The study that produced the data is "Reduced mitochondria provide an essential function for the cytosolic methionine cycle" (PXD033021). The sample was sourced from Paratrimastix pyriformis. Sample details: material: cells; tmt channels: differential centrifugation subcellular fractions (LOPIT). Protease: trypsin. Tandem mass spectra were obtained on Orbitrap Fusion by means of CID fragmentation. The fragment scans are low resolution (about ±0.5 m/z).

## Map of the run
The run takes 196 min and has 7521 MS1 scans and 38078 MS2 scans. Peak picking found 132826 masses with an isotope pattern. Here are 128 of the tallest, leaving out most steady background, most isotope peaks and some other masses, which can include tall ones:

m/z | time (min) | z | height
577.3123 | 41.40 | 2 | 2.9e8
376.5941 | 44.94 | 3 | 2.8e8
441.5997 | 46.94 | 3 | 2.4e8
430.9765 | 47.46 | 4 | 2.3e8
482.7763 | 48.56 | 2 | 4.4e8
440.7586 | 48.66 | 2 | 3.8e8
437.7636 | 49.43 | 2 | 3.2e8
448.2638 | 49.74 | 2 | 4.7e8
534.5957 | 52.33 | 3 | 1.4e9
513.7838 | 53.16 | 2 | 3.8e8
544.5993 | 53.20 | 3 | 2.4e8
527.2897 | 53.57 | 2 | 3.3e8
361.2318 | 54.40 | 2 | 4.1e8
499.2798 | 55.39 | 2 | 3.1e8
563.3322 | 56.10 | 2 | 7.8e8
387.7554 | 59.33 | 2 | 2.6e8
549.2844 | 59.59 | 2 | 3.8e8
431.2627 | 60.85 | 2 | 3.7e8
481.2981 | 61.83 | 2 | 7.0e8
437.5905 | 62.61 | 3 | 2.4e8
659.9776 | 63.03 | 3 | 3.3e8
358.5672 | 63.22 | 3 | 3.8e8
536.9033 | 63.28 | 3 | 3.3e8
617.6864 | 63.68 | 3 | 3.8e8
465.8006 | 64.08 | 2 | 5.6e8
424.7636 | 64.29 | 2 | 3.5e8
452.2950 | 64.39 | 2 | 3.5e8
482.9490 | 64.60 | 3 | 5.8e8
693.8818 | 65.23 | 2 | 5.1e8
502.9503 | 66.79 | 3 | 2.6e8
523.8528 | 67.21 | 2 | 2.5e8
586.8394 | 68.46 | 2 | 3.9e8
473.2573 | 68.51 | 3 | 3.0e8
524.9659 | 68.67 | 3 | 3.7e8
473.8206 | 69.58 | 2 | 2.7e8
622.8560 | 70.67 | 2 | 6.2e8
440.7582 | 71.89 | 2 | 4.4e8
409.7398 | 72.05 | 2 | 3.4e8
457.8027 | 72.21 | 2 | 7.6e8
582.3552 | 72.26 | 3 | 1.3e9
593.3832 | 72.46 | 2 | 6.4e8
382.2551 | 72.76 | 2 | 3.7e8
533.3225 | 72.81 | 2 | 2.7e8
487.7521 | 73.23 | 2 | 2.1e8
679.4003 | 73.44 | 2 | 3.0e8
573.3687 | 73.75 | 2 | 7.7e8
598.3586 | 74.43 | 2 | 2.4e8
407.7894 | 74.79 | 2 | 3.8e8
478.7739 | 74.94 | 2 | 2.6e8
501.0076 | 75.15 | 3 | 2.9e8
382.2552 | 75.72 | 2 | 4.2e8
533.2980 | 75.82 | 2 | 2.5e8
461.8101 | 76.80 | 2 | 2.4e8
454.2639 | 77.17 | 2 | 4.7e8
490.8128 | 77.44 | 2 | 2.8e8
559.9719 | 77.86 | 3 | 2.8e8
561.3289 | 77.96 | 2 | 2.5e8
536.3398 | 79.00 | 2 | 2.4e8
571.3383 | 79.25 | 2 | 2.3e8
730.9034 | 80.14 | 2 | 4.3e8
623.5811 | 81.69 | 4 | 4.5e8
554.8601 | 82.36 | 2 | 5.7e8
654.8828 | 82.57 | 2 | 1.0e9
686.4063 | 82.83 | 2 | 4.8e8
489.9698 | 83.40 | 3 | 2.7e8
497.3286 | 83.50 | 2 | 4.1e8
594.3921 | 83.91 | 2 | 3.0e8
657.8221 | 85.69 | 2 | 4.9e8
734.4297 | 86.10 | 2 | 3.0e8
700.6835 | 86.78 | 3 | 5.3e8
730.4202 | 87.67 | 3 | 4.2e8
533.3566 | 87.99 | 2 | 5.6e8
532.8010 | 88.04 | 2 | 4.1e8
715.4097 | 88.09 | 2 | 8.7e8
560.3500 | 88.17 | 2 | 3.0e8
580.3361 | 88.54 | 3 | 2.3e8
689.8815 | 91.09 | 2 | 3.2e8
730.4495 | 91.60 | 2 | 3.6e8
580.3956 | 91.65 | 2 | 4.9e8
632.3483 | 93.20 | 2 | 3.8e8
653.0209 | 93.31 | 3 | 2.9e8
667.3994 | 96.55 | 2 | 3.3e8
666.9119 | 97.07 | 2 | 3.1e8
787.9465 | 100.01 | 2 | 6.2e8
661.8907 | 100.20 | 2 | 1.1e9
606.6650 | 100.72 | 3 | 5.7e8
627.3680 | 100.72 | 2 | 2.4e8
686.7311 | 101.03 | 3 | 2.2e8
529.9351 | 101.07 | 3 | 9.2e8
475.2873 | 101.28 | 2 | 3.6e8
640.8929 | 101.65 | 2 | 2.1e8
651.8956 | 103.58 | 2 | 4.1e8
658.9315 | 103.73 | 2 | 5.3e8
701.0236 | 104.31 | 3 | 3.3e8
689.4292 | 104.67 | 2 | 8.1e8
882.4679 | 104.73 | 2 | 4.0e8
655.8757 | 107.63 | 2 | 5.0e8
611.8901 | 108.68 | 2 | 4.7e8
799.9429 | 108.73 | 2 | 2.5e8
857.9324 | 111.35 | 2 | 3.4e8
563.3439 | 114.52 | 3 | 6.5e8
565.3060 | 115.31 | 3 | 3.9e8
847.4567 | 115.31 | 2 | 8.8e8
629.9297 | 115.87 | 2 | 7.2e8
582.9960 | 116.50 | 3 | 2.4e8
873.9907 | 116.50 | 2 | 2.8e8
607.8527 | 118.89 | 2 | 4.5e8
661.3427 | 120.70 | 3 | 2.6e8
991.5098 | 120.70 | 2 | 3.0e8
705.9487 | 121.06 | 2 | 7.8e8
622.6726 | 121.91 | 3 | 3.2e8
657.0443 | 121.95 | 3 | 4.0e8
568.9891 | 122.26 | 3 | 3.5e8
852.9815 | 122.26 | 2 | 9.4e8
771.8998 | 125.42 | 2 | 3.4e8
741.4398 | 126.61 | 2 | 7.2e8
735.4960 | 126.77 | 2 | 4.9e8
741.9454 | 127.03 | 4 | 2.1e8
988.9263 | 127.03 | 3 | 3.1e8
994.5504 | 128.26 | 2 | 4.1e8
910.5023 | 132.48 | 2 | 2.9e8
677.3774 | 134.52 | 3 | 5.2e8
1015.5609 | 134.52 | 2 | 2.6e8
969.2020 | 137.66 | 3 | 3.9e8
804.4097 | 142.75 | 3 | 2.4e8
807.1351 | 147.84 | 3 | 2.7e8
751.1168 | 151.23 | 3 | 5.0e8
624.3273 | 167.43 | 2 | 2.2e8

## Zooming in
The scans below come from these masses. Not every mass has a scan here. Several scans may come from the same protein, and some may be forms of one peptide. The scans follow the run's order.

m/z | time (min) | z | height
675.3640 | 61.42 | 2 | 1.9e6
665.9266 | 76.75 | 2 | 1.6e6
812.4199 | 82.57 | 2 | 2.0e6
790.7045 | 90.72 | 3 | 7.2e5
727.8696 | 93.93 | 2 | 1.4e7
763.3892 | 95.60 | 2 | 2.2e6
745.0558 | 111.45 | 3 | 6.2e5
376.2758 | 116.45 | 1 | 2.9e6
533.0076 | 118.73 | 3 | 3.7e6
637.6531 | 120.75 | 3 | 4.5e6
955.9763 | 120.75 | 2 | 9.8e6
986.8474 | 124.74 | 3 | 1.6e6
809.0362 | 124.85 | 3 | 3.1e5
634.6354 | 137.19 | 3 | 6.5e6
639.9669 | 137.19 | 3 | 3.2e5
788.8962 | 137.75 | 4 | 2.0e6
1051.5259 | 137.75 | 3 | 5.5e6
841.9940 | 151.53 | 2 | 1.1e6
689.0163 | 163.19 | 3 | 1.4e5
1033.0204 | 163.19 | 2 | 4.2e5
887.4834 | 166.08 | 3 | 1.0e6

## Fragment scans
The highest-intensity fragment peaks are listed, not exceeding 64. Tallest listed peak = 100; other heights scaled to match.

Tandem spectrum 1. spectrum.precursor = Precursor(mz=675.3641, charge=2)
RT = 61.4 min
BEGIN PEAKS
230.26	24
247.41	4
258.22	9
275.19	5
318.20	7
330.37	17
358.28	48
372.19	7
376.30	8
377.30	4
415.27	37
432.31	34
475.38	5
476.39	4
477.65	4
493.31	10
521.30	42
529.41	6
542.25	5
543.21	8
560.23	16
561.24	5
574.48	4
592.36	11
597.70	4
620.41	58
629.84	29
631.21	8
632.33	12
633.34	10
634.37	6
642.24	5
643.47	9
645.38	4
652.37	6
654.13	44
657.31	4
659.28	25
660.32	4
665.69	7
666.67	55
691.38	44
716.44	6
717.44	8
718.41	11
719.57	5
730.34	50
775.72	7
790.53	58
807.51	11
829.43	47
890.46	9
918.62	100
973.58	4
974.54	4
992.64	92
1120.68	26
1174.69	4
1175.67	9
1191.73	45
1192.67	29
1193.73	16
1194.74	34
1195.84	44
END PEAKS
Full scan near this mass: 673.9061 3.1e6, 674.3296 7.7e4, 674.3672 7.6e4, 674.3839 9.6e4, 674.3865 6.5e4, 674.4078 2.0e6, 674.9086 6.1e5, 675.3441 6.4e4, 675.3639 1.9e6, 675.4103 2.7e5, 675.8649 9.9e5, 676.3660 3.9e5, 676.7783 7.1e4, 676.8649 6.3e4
Candidate sequences:
1. (+229.16)-QYVAVQPC(+57.02)R, very high
Source protein: DOMON domain-containing protein (PAPYR_83, A0ABQ8UWN4)
Explained peaks: 318.20 -> y2-NH3+, 330.37 -> y5++ or a1+, 358.28 -> b1+, 415.27 -> y7++, 432.31 -> y3+, 493.31 -> a2+, 521.30 -> b2+, 542.25 -> y4-H2O+, 543.21 -> y4-NH3+, 560.23 -> y4+, 561.24 -> y4+ isotope, 592.36 -> a3+, 620.41 -> b3+, 642.24 -> y5-NH3+, 659.28 -> y5+, 660.32 -> y5+ isotope, 666.67 -> prec-H2O++, 691.38 -> b4+, 730.34 -> y6+, 790.53 -> b5+, 829.43 -> y7+, 918.62 -> b6+, 992.64 -> y8+, 1175.67 -> b8+

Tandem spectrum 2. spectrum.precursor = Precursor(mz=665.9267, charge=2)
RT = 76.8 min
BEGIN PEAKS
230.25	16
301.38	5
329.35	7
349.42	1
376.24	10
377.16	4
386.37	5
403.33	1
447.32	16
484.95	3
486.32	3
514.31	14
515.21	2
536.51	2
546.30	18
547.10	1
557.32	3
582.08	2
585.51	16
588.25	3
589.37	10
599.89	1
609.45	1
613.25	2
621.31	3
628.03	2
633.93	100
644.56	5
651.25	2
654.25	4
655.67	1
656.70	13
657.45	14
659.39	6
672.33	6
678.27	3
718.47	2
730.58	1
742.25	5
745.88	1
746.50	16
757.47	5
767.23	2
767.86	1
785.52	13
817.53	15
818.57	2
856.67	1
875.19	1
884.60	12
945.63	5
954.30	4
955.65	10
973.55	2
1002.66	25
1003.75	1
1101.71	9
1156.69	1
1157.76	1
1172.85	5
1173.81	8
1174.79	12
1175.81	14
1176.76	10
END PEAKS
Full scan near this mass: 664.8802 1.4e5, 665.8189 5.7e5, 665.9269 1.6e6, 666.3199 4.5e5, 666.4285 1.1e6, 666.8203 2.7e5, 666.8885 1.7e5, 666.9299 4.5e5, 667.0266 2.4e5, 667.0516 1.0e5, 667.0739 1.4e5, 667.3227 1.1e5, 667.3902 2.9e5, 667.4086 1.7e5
Candidate sequences:
1. (+229.16)-VGQASIVAK(+229.16), very high
Source protein: mannose-6-phosphate isomerase (PAPYR_4261, A0ABQ8UM57)
Explained peaks: 301.38 -> a1+, 329.35 -> b1+, 376.24 -> y1+, 386.37 -> b2+, 447.32 -> y2+, 486.32 -> a3+, 514.31 -> b3+, 515.21 -> b3+ isotope, 546.30 -> y3+, 547.10 -> y3+ isotope, 557.32 -> a4+, 585.51 -> b4+, 654.25 -> b5-H2O+, 656.70 -> prec-H2O++, 659.39 -> y4+, 672.33 -> b5+, 746.50 -> y5+, 757.47 -> a6+, 785.52 -> b6+, 817.53 -> y6+, 818.57 -> y6+ isotope, 884.60 -> b7+, 945.63 -> y7+, 955.65 -> b8+, 1002.66 -> y8+, 1003.75 -> y8+ isotope

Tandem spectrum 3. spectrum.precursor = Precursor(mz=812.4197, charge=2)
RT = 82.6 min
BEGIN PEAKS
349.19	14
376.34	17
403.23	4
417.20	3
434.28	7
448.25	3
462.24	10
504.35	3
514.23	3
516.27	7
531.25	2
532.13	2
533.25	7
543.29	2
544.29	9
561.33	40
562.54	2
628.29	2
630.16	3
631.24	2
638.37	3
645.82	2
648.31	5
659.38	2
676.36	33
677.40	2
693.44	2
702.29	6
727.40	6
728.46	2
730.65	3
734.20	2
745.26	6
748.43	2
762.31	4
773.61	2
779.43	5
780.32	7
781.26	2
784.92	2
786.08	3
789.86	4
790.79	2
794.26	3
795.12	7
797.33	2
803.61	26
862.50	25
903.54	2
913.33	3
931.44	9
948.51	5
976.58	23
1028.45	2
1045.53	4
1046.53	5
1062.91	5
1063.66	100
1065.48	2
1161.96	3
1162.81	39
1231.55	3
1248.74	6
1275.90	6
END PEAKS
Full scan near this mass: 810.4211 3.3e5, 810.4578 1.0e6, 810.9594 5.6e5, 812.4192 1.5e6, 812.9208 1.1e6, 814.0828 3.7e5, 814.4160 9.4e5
Candidate sequences:
1. YGQIVSNWDGQK(+229.16), very high
Source protein: DOMON domain-containing protein (PAPYR_83, A0ABQ8UWN4)
Explained peaks: 349.19 -> b3+, 376.34 -> y1+, 434.28 -> a4+, 462.24 -> b4+, 504.35 -> y2+, 533.25 -> a5+, 544.29 -> b5-NH3+, 561.33 -> y3+ or b5+, 638.37 -> y9++, 648.31 -> b6+, 659.38 -> y4-NH3+, 676.36 -> y4+, 677.40 -> y4+ isotope, 745.26 -> b7-NH3+, 762.31 -> b7+, 803.61 -> prec-H2O++, 862.50 -> y5+, 931.44 -> b8-NH3+, 948.51 -> b8+, 976.58 -> y6+, 1063.66 -> y7+, 1162.81 -> y8+, 1231.55 -> b11-NH3+, 1248.74 -> b11+, 1275.90 -> y9+

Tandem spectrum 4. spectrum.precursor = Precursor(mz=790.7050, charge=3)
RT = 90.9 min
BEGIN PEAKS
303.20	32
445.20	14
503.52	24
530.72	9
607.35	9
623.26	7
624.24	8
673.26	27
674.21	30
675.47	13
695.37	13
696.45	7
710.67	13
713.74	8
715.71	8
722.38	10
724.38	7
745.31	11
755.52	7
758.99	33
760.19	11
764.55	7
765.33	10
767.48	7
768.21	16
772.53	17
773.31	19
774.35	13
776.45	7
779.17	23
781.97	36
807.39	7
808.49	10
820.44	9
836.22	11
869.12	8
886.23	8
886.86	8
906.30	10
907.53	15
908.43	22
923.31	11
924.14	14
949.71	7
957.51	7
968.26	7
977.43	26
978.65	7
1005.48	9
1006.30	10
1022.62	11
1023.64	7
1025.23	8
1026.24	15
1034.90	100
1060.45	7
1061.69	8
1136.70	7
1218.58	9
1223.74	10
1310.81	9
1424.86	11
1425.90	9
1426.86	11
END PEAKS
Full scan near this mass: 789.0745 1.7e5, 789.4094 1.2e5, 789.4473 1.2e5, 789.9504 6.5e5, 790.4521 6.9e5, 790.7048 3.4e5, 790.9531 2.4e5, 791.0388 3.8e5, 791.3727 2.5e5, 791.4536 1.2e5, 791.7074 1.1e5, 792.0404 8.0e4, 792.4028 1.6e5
Candidate sequences:
1. (+229.16)-DYVNVNAFASHSAMTDDQR, very high
Source protein: Syntaxin 18 (PAPYR_8581, A0ABQ8UAE3)
Explained peaks: 303.20 -> y2+, 530.72 -> y9++, 607.35 -> b3+, 674.21 -> y12-H2O++, 724.38 -> b11++, 758.99 -> b12-H2O++, 765.33 -> y6+, 768.21 -> b12++, 820.44 -> b5+, 836.22 -> y7+, 869.12 -> b14++, 923.31 -> y8+, 977.43 -> b16++ or a7+, 1005.48 -> b7+, 1034.90 -> b17++, 1060.45 -> y9+, 1218.58 -> y11+, 1223.74 -> b9+, 1310.81 -> b10+

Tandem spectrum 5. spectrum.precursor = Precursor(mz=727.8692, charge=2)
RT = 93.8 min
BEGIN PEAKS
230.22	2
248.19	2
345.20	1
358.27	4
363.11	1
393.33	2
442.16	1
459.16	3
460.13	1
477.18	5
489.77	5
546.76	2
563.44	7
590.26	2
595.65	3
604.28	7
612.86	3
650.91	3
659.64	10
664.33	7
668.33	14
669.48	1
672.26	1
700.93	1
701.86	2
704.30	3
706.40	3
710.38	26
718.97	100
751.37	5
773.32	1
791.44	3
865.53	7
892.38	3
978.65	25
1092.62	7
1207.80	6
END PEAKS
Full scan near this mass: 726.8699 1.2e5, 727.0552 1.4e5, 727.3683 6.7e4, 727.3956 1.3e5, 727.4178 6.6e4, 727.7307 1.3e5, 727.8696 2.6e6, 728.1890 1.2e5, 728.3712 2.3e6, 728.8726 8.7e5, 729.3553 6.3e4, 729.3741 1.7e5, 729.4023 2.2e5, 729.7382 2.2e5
Candidate sequences:
1. (+229.16)-YGLTSNINDQT, very high
Source protein: DOMON domain-containing protein (PAPYR_83, A0ABQ8UWN4)
Explained peaks: 248.19 -> y2+, 363.11 -> y3+, 459.16 -> y4-H2O+, 477.18 -> y4+, 563.44 -> b3+, 664.33 -> b4+, 704.30 -> y6+, 718.97 -> prec-H2O++, 751.37 -> b5+, 791.44 -> y7+, 865.53 -> b6+, 892.38 -> y8+, 978.65 -> b7+, 1092.62 -> b8+, 1207.80 -> b9+

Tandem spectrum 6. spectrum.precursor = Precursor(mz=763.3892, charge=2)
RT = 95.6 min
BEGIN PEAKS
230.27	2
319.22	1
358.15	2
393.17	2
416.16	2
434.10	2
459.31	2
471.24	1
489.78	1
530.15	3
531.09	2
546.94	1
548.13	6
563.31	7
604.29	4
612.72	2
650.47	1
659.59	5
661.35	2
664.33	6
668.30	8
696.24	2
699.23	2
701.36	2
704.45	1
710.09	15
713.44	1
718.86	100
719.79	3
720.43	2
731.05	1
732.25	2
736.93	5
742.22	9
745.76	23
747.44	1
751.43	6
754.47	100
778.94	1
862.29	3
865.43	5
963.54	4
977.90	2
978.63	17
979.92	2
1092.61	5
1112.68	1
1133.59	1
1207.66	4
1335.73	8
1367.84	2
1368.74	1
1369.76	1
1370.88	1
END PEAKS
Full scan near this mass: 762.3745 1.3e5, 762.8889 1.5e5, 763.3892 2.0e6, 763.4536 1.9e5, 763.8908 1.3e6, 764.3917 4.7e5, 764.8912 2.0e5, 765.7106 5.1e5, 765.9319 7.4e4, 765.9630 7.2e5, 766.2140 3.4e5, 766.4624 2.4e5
Against scan 5, this peptide measures about 71.04 Da heavier. Recurring here: scan 5's b3+, b4+, b5+, b6+, b7+, b8+ and b9+. Moved by the same mass: scan 5's y2+ to 319.22 (y3+ here), y4+ to 548.13 (y5+ here), y7+ to 862.29 (y8+ here), y8+ to 963.54 (y9+ here).
Candidate sequences:
1. (+229.16)-YGLTSNINDQTA, very high
Source protein: DOMON domain-containing protein (PAPYR_83, A0ABQ8UWN4)
Explained peaks: 319.22 -> y3+, 530.15 -> y5-H2O+, 548.13 -> y5+, 563.31 -> b3+, 664.33 -> b4+, 751.43 -> b5+, 754.47 -> prec-H2O++, 862.29 -> y8+, 865.43 -> b6+, 963.54 -> y9+, 978.63 -> b7+, 1092.61 -> b8+, 1207.66 -> b9+, 1335.73 -> b10+

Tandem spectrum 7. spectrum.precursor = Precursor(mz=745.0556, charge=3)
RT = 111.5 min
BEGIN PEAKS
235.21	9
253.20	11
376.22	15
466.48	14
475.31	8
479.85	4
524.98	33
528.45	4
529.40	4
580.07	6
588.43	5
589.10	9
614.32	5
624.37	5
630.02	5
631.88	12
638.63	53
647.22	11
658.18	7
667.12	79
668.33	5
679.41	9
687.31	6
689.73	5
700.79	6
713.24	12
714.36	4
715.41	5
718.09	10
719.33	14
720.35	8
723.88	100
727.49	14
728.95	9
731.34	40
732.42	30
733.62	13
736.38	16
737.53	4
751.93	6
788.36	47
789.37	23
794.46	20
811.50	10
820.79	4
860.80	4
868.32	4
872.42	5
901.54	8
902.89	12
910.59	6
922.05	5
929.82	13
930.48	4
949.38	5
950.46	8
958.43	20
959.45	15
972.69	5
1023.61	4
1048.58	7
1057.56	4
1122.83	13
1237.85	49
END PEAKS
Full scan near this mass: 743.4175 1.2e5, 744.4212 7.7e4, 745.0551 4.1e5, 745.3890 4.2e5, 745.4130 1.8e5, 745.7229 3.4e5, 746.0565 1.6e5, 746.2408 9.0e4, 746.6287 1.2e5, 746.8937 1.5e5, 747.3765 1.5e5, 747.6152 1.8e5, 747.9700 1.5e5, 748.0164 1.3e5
Candidate sequences:
1. (+229.16)-M(+15.99)GSVVTEVQVGLGPC(+57.02)GELR, high
Source protein: Beta-amylase (PAPYR_7290, A0ABQ8UFY0)
Explained peaks: 475.31 -> b7++, 479.85 -> y9++, 524.98 -> b8++, 529.40 -> y10++, 589.10 -> b9++, 638.63 -> b10++, 667.12 -> b11++, 713.24 -> y6-H2O+, 714.36 -> y6-H2O+ isotope, 719.33 -> b5+, 720.35 -> b5+ isotope, 723.88 -> b12++, 731.34 -> y6+, 751.93 -> b13++, 788.36 -> y7+, 789.37 -> y7+ isotope, 901.54 -> y8+, 949.38 -> b7+, 958.43 -> y9+, 959.45 -> y9+ isotope, 1048.58 -> b8+, 1057.56 -> y10+

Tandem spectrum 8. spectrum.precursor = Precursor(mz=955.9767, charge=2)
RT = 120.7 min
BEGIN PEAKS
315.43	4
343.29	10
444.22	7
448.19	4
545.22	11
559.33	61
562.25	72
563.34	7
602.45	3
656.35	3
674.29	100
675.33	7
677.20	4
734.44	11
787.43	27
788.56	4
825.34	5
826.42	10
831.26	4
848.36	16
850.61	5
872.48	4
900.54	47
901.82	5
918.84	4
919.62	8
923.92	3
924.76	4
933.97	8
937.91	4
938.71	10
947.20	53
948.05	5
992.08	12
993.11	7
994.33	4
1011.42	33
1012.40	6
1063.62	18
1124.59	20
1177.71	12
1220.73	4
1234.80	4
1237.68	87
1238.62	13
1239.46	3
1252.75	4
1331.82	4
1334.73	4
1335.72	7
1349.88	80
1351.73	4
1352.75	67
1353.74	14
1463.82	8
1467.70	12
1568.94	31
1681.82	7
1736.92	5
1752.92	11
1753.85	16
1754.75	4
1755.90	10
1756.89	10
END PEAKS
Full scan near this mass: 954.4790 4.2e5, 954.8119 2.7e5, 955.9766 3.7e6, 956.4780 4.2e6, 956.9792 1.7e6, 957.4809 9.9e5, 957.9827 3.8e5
Candidate sequences:
1. (+229.16)-LTDDLIYNGDNWSR, very high
Source protein: Beta-amylase (PAPYR_7290, A0ABQ8UFY0)
Explained peaks: 315.43 -> a1+, 343.29 -> b1+, 444.22 -> b2+, 448.19 -> y3+, 545.22 -> y4-NH3+, 559.33 -> b3+, 562.25 -> y4+, 563.34 -> y4+ isotope, 656.35 -> b4-H2O+, 674.29 -> b4+, 675.33 -> b4+ isotope, 734.44 -> y6+, 787.43 -> b5+, 788.56 -> b5+ isotope, 848.36 -> y7+, 872.48 -> a6+, 900.54 -> b6+, 947.20 -> prec-H2O++, 1011.42 -> y8+, 1012.40 -> y8+ isotope, 1063.62 -> b7+, 1124.59 -> y9+, 1177.71 -> b8+, 1220.73 -> y10-NH3+, 1234.80 -> b9+, 1237.68 -> y10+, 1238.62 -> y10+ isotope, 1331.82 -> b10-H2O+, 1334.73 -> y11-H2O+, 1335.72 -> y11-NH3+, 1349.88 -> b10+, 1352.75 -> y11+, 1353.74 -> y11+ isotope, 1463.82 -> b11+, 1467.70 -> y12+, 1568.94 -> y13+, 1736.92 -> b13+

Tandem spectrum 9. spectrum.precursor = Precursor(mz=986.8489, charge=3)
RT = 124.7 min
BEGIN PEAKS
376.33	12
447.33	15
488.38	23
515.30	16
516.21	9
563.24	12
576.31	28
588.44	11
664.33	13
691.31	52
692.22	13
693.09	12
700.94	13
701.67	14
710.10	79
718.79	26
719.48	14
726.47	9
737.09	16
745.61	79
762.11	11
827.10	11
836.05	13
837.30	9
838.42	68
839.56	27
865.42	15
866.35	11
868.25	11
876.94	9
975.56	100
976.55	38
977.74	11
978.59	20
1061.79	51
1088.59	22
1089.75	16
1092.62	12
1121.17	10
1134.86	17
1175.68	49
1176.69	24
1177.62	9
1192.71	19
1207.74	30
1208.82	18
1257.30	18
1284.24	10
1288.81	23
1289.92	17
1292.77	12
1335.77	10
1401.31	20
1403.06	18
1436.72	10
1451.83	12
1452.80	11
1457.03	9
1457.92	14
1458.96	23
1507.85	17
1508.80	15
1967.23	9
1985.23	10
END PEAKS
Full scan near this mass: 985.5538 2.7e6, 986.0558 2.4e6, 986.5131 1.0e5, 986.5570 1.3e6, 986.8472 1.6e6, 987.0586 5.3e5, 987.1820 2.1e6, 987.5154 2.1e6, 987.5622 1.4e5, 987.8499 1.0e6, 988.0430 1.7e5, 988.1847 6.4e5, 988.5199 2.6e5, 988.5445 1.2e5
Against scan 6, this peptide measures about 1432.76 Da heavier. The peaks in common include that scan's b3+, b4+, b6+, b7+, b8+, b9+ and b10+.
Candidate sequences:
1. (+229.16)-YGLTSNINDQTAYLSIHFDEAK(+229.16), very high
Source protein: DOMON domain-containing protein (PAPYR_83, A0ABQ8UWN4)
Explained peaks: 376.33 -> y1+, 447.33 -> y2+, 488.38 -> y6++, 563.24 -> b3+, 576.31 -> y3+, 588.44 -> y8++, 664.33 -> b4+, 691.31 -> y4+, 692.22 -> y4+ isotope, 710.10 -> b11-H2O++, 718.79 -> b11++, 726.47 -> y10++, 737.09 -> y17+++, 745.61 -> b12-H2O++, 762.11 -> y11++, 827.10 -> b13-H2O++, 836.05 -> b13++, 837.30 -> y20+++, 838.42 -> y5+, 839.56 -> y5+ isotope, 865.42 -> b6+, 876.94 -> y13++, 975.56 -> y6+, 976.55 -> y6+ isotope, 978.59 -> b7+, 1088.59 -> y7+, 1089.75 -> y7+ isotope, 1092.62 -> b8+, 1134.86 -> b18++, 1175.68 -> y8+, 1176.69 -> y8+ isotope, 1207.74 -> b9+, 1208.82 -> b9+ isotope, 1288.81 -> y9+, 1289.92 -> y9+ isotope, 1335.77 -> b10+, 1436.72 -> b11+, 1451.83 -> y10+, 1452.80 -> y10+ isotope, 1507.85 -> b12+, 1508.80 -> b12+ isotope

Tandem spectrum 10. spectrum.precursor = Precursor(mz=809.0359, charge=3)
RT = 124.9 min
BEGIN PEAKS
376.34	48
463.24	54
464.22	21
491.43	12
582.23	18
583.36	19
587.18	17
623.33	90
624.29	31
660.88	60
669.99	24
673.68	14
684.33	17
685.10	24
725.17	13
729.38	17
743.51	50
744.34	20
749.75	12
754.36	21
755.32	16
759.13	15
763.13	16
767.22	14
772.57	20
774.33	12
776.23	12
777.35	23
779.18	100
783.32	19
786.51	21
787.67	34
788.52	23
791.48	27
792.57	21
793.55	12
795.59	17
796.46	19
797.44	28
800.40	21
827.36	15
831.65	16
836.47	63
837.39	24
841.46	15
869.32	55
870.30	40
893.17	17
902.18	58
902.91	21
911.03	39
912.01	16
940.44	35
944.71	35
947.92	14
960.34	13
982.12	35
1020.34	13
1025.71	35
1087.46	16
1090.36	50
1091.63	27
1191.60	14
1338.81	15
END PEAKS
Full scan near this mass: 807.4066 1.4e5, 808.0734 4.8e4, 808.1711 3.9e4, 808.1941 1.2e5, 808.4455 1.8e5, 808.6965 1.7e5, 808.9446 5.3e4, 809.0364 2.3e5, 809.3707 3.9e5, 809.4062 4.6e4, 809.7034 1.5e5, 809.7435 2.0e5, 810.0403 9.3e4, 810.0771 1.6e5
Candidate sequences:
1. (+229.16)-QYDFSGYTM(+15.99)FADMC(+57.02)SK(+229.16), very high
Source protein: Beta-amylase (PAPYR_7290, A0ABQ8UFY0)
Explained peaks: 376.34 -> y1+, 463.24 -> y2+, 464.22 -> y2+ isotope, 587.18 -> b8-H2O++, 623.33 -> y3+, 624.29 -> y3+ isotope, 660.88 -> b9-H2O++, 669.99 -> b9++, 743.51 -> b10++, 749.75 -> y10++, 754.36 -> y4+, 779.18 -> b11++, 783.32 -> b4+, 827.36 -> b12-H2O++, 836.47 -> b12++, 869.32 -> y5+, 902.18 -> b13++, 940.44 -> y6+, 982.12 -> b14++, 1025.71 -> b15++, 1087.46 -> y7+, 1090.36 -> b7+, 1191.60 -> b8+

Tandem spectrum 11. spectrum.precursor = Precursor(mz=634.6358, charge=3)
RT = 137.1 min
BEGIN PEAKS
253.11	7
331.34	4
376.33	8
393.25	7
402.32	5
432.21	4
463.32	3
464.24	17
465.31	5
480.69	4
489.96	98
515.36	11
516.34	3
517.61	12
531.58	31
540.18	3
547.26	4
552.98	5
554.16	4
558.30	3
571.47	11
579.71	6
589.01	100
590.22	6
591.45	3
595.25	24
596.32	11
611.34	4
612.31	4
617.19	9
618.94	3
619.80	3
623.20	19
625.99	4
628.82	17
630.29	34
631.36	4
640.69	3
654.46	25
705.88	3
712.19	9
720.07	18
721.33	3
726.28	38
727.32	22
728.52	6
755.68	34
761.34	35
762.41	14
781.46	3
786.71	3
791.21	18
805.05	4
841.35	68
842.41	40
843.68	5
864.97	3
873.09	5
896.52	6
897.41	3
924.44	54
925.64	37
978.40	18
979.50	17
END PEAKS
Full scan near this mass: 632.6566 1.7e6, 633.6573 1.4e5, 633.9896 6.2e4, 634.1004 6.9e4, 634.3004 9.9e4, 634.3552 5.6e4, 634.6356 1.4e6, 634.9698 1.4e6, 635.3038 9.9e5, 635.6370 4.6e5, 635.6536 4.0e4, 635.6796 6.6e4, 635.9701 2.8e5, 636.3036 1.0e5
Candidate sequences:
1. (+229.16)-TALDMYHDMMAAFR, very high
Source protein: Beta-amylase (PAPYR_7290, A0ABQ8UFY0)
Explained peaks: 331.34 -> b1+, 393.25 -> y3+, 402.32 -> b2+, 464.24 -> y4+, 465.31 -> y4+ isotope, 489.96 -> y8++, 515.36 -> b3+, 516.34 -> b3+ isotope, 531.58 -> b7++, 571.47 -> y9++, 589.01 -> b8++, 595.25 -> y5+, 596.32 -> y5+ isotope, 612.31 -> b4-H2O+, 628.82 -> prec-H2O+++, 630.29 -> b4+, 631.36 -> b4+ isotope, 654.46 -> b9++, 720.07 -> b10++, 726.28 -> y6+, 727.32 -> y6+ isotope, 755.68 -> b11++, 761.34 -> b5+, 762.41 -> b5+ isotope, 791.21 -> b12++, 841.35 -> y7+, 842.41 -> y7+ isotope, 924.44 -> b6+, 925.64 -> b6+ isotope, 978.40 -> y8+

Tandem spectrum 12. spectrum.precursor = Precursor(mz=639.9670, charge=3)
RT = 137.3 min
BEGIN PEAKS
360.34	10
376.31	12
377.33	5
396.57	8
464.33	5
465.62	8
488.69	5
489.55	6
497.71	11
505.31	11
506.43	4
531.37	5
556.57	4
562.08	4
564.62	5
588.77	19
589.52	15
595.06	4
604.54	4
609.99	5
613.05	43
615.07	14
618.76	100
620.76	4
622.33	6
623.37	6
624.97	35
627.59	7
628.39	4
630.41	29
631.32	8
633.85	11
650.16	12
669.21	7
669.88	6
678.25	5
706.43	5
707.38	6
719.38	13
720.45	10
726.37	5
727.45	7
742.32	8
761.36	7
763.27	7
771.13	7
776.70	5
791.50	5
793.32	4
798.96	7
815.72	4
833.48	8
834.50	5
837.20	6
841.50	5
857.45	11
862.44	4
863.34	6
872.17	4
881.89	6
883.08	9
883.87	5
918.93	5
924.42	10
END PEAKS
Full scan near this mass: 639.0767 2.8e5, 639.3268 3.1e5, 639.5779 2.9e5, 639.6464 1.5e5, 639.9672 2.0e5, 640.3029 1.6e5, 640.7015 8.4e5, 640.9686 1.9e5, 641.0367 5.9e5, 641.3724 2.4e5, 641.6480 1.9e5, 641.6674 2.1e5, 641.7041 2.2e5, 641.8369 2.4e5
Against scan 11, the neutral mass is about 15.99 Da heavier. The peaks in common include scan 11's b4+, b5+, b6+, b8++ and y4+. Moved by the same mass, divided by the ion's charge: scan 11's y6+ to 742.32, y7+ to 857.45, y8++ to 497.71.
Candidate sequences:
1. (+229.16)-TALDMYHDM(+15.99)MAAFR, moderate
2. (+229.16)-TALDMYHDMM(+15.99)AAFR, very low
Source protein: Beta-amylase (PAPYR_7290, A0ABQ8UFY0)
Explained peaks for the leading candidate: 376.31 -> y3-NH3+, 464.33 -> y4+, 497.71 -> y8++, 588.77 -> b8++, 630.41 -> b4+, 631.32 -> b4+ isotope, 742.32 -> y6+, 761.36 -> b5+, 857.45 -> y7+, 924.42 -> b6+

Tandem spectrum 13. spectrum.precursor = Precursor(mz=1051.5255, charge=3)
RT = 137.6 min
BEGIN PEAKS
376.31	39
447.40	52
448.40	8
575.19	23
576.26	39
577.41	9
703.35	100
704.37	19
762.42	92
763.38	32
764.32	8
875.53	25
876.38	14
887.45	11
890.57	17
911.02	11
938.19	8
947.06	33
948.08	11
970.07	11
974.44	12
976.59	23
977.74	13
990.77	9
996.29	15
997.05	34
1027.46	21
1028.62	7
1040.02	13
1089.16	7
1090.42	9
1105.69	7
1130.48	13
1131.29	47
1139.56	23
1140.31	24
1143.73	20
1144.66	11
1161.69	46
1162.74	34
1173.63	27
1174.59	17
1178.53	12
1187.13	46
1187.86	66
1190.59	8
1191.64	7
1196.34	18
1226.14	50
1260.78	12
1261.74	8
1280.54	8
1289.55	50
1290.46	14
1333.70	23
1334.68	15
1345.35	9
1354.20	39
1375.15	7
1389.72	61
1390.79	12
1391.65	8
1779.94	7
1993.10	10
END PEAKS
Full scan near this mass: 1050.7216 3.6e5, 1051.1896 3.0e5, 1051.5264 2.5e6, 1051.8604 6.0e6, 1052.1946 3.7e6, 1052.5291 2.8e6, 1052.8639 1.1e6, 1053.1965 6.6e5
Candidate sequences:
1. (+229.16)-DTEQPSSAQC(+57.02)GPYELVGQTLWEAK(+229.16), very high
Source protein: Beta-amylase (PAPYR_7290, A0ABQ8UFY0)
Explained peaks: 376.31 -> y1+, 447.40 -> y2+, 448.40 -> y2+ isotope, 575.19 -> b3+, 576.26 -> y3+, 577.41 -> y3+ isotope, 703.35 -> b4+, 704.37 -> b4+ isotope, 762.42 -> y4+, 763.38 -> y4+ isotope, 875.53 -> y5+, 876.38 -> y5+ isotope, 887.45 -> b6+, 890.57 -> b14++, 938.19 -> b15-H2O++, 947.06 -> b15++, 974.44 -> b7+, 976.59 -> y6+, 977.74 -> y6+ isotope, 990.77 -> y15++, 996.29 -> b16++, 1027.46 -> b8-H2O+, 1028.62 -> b8-H2O+ isotope, 1089.16 -> b18++, 1090.42 -> y17++, 1130.48 -> b19-H2O++, 1139.56 -> b19++, 1143.73 -> y8-H2O+, 1161.69 -> y8+, 1162.74 -> y8+ isotope, 1173.63 -> b9+, 1174.59 -> b9+ isotope, 1187.13 -> b20-H2O++, 1196.34 -> b20++, 1260.78 -> y9+, 1261.74 -> y9+ isotope, 1289.55 -> y21++ or b21++, 1333.70 -> b10+, 1334.68 -> b10+ isotope, 1345.35 -> y22-H2O++ or b22-NH3++, 1779.94 -> b14+

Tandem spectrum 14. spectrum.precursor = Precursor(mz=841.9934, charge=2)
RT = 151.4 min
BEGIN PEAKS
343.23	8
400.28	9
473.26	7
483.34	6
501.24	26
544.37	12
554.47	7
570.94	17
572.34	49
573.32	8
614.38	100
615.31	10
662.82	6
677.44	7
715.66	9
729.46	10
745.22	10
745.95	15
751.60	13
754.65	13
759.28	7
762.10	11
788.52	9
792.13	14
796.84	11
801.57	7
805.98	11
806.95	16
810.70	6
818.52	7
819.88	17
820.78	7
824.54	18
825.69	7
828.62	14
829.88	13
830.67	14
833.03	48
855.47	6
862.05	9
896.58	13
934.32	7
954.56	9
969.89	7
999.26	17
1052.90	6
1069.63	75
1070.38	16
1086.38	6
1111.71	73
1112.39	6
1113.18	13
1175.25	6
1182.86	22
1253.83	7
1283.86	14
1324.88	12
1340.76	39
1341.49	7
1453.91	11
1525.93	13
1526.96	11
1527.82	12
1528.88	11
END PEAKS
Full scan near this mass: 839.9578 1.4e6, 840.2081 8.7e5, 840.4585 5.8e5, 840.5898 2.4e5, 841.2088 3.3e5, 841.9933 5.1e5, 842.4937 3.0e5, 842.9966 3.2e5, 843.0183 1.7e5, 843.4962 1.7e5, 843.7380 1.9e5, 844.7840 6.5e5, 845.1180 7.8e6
Candidate sequences:
1. (+229.16)-LGTAPWVDALAAIR, very high
Source protein: Armadillo-type protein (PAPYR_1914, A0ABQ8URK1)
Explained peaks: 343.23 -> b1+, 400.28 -> b2+, 473.26 -> a3+, 483.34 -> b3-H2O+, 501.24 -> b3+, 544.37 -> a4+, 554.47 -> b4-H2O+, 572.34 -> b4+, 573.32 -> b4+ isotope, 614.38 -> y6+, 615.31 -> y6+ isotope, 729.46 -> y7+, 810.70 -> y8-H2O+, 828.62 -> y8+, 833.03 -> prec-H2O++, 855.47 -> b6+, 954.56 -> b7+, 1069.63 -> b8+, 1111.71 -> y10+, 1182.86 -> y11+, 1253.83 -> b10+, 1283.86 -> y12+, 1324.88 -> b11+, 1340.76 -> y13+

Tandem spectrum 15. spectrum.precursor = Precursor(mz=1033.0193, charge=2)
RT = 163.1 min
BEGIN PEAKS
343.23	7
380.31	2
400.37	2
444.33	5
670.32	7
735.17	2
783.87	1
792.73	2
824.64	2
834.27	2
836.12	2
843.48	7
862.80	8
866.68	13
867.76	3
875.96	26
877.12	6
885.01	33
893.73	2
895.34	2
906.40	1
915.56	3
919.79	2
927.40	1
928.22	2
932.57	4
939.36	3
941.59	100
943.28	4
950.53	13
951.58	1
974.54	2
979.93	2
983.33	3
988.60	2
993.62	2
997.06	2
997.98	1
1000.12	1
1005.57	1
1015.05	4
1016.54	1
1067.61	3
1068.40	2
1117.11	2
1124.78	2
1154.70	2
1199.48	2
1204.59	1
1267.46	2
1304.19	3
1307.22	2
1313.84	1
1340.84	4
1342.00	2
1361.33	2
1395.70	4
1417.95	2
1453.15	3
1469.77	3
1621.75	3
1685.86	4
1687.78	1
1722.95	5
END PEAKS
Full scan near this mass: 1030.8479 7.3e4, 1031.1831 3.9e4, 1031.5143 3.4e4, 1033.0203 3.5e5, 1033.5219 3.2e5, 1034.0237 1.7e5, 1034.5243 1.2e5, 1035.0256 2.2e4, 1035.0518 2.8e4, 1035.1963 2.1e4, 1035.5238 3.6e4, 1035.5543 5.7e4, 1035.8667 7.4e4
Candidate sequences:
1. (+229.16)-LTPEPVSNSWEDTTLF, very high
Source protein: DOMON domain-containing protein (PAPYR_83, A0ABQ8UWN4)
Explained peaks: 343.23 -> b1+, 444.33 -> b2+, 670.32 -> b4+, 866.68 -> b6+, 867.76 -> b6+ isotope, 1067.61 -> b8+, 1154.70 -> b9+, 1199.48 -> y10+, 1340.84 -> b10+, 1342.00 -> b10+ isotope, 1395.70 -> y12+, 1469.77 -> b11+, 1621.75 -> y14+, 1685.86 -> b13+, 1722.95 -> y15+

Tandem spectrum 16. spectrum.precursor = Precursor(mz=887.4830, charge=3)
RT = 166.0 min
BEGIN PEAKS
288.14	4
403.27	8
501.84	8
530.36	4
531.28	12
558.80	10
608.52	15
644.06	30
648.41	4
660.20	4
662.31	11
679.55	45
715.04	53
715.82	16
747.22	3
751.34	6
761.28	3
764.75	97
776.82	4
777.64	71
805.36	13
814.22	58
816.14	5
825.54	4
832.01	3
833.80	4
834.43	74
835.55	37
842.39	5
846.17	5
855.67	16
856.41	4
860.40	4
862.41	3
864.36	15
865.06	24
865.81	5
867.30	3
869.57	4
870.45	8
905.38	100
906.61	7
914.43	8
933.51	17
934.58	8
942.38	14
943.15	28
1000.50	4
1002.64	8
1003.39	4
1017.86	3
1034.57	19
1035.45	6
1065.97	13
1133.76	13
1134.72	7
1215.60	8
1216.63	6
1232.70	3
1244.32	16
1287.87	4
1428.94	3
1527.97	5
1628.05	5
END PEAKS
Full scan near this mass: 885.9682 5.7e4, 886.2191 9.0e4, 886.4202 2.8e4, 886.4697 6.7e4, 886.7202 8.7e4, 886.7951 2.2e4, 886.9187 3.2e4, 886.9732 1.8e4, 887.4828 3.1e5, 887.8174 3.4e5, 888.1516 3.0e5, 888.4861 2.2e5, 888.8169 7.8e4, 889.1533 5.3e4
Candidate sequences:
1. (+229.16)-M(+15.99)TLGLGAIGGVAAAVVTVGDMQDIR, very high
Source protein: DOMON domain-containing protein (PAPYR_83, A0ABQ8UWN4)
Explained peaks: 288.14 -> y2+, 403.27 -> y3+, 501.84 -> b8++, 531.28 -> y4+, 608.52 -> b11++, 648.41 -> b4+, 662.31 -> y5+, 679.55 -> b13++, 715.04 -> b14++, 764.75 -> b15++, 777.64 -> y6+, 805.36 -> b16-H2O++, 814.22 -> b16++, 834.43 -> y7+, 835.55 -> y7+ isotope, 855.67 -> b17-H2O++, 864.36 -> b17++, 905.38 -> b18-H2O++, 914.43 -> b18++, 933.51 -> y8+, 934.58 -> y8+ isotope, 942.38 -> b19++ or y20-NH3++, 1002.64 -> b8+, 1034.57 -> y9+, 1035.45 -> y9+ isotope, 1065.97 -> b21++, 1133.76 -> y10+, 1134.72 -> y10+ isotope, 1215.60 -> b11+ or y11-NH3+, 1232.70 -> y11+, 1428.94 -> b14+, 1527.97 -> b15+

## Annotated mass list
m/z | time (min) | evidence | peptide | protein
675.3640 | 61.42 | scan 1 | (+229.16)-QYVAVQPC(+57.02)R | DOMON domain-containing protein (A0ABQ8UWN4)
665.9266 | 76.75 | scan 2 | (+229.16)-VGQASIVAK(+229.16) | mannose-6-phosphate isomerase (A0ABQ8UM57)
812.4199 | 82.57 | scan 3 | YGQIVSNWDGQK(+229.16) | DOMON domain-containing protein (A0ABQ8UWN4)
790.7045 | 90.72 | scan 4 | (+229.16)-DYVNVNAFASHSAMTDDQR | Syntaxin 18 (A0ABQ8UAE3)
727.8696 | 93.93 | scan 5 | (+229.16)-YGLTSNINDQT | DOMON domain-containing protein (A0ABQ8UWN4)
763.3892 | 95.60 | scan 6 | (+229.16)-YGLTSNINDQTA | DOMON domain-containing protein (A0ABQ8UWN4)
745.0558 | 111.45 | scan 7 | (+229.16)-M(+15.99)GSVVTEVQVGLGPC(+57.02)GELR | Beta-amylase (A0ABQ8UFY0)
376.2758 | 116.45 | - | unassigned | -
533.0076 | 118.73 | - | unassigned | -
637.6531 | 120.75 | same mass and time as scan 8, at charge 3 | (+229.16)-LTDDLIYNGDNWSR | Beta-amylase (A0ABQ8UFY0)
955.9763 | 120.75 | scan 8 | (+229.16)-LTDDLIYNGDNWSR | Beta-amylase (A0ABQ8UFY0)
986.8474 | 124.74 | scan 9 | (+229.16)-YGLTSNINDQTAYLSIHFDEAK(+229.16) | DOMON domain-containing protein (A0ABQ8UWN4)
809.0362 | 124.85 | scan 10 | (+229.16)-QYDFSGYTM(+15.99)FADMC(+57.02)SK(+229.16) | Beta-amylase (A0ABQ8UFY0)
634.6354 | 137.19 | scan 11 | (+229.16)-TALDMYHDMMAAFR | Beta-amylase (A0ABQ8UFY0)
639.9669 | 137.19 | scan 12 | (+229.16)-TALDMYHDM(+15.99)MAAFR (site uncertain) | Beta-amylase (A0ABQ8UFY0)
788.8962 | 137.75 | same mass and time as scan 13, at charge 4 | (+229.16)-DTEQPSSAQC(+57.02)GPYELVGQTLWEAK(+229.16) | Beta-amylase (A0ABQ8UFY0)
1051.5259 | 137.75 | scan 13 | (+229.16)-DTEQPSSAQC(+57.02)GPYELVGQTLWEAK(+229.16) | Beta-amylase (A0ABQ8UFY0)
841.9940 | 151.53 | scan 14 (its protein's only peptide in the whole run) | (+229.16)-LGTAPWVDALAAIR | Armadillo-type protein (A0ABQ8URK1) (rests on one peptide)
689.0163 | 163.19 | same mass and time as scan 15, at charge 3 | (+229.16)-LTPEPVSNSWEDTTLF | DOMON domain-containing protein (A0ABQ8UWN4)
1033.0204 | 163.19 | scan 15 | (+229.16)-LTPEPVSNSWEDTTLF | DOMON domain-containing protein (A0ABQ8UWN4)
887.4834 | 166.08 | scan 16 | (+229.16)-M(+15.99)TLGLGAIGGVAAAVVTVGDMQDIR | DOMON domain-containing protein (A0ABQ8UWN4)

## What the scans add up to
- Scans 1, 3, 5, 6, 9, 15 and 16: 7 peptides of DOMON domain-containing protein (PAPYR_83, A0ABQ8UWN4). These scans cover residues 55-100, 103-124 and 174-189 of its 278 residues.
- Scans 7, 8, 10, 11, 12 and 13: 5 peptides of Beta-amylase (PAPYR_7290, A0ABQ8UFY0). These scans cover residues 71-86, 151-164, 171-189, 350-373 and 414-427 of its 438 residues.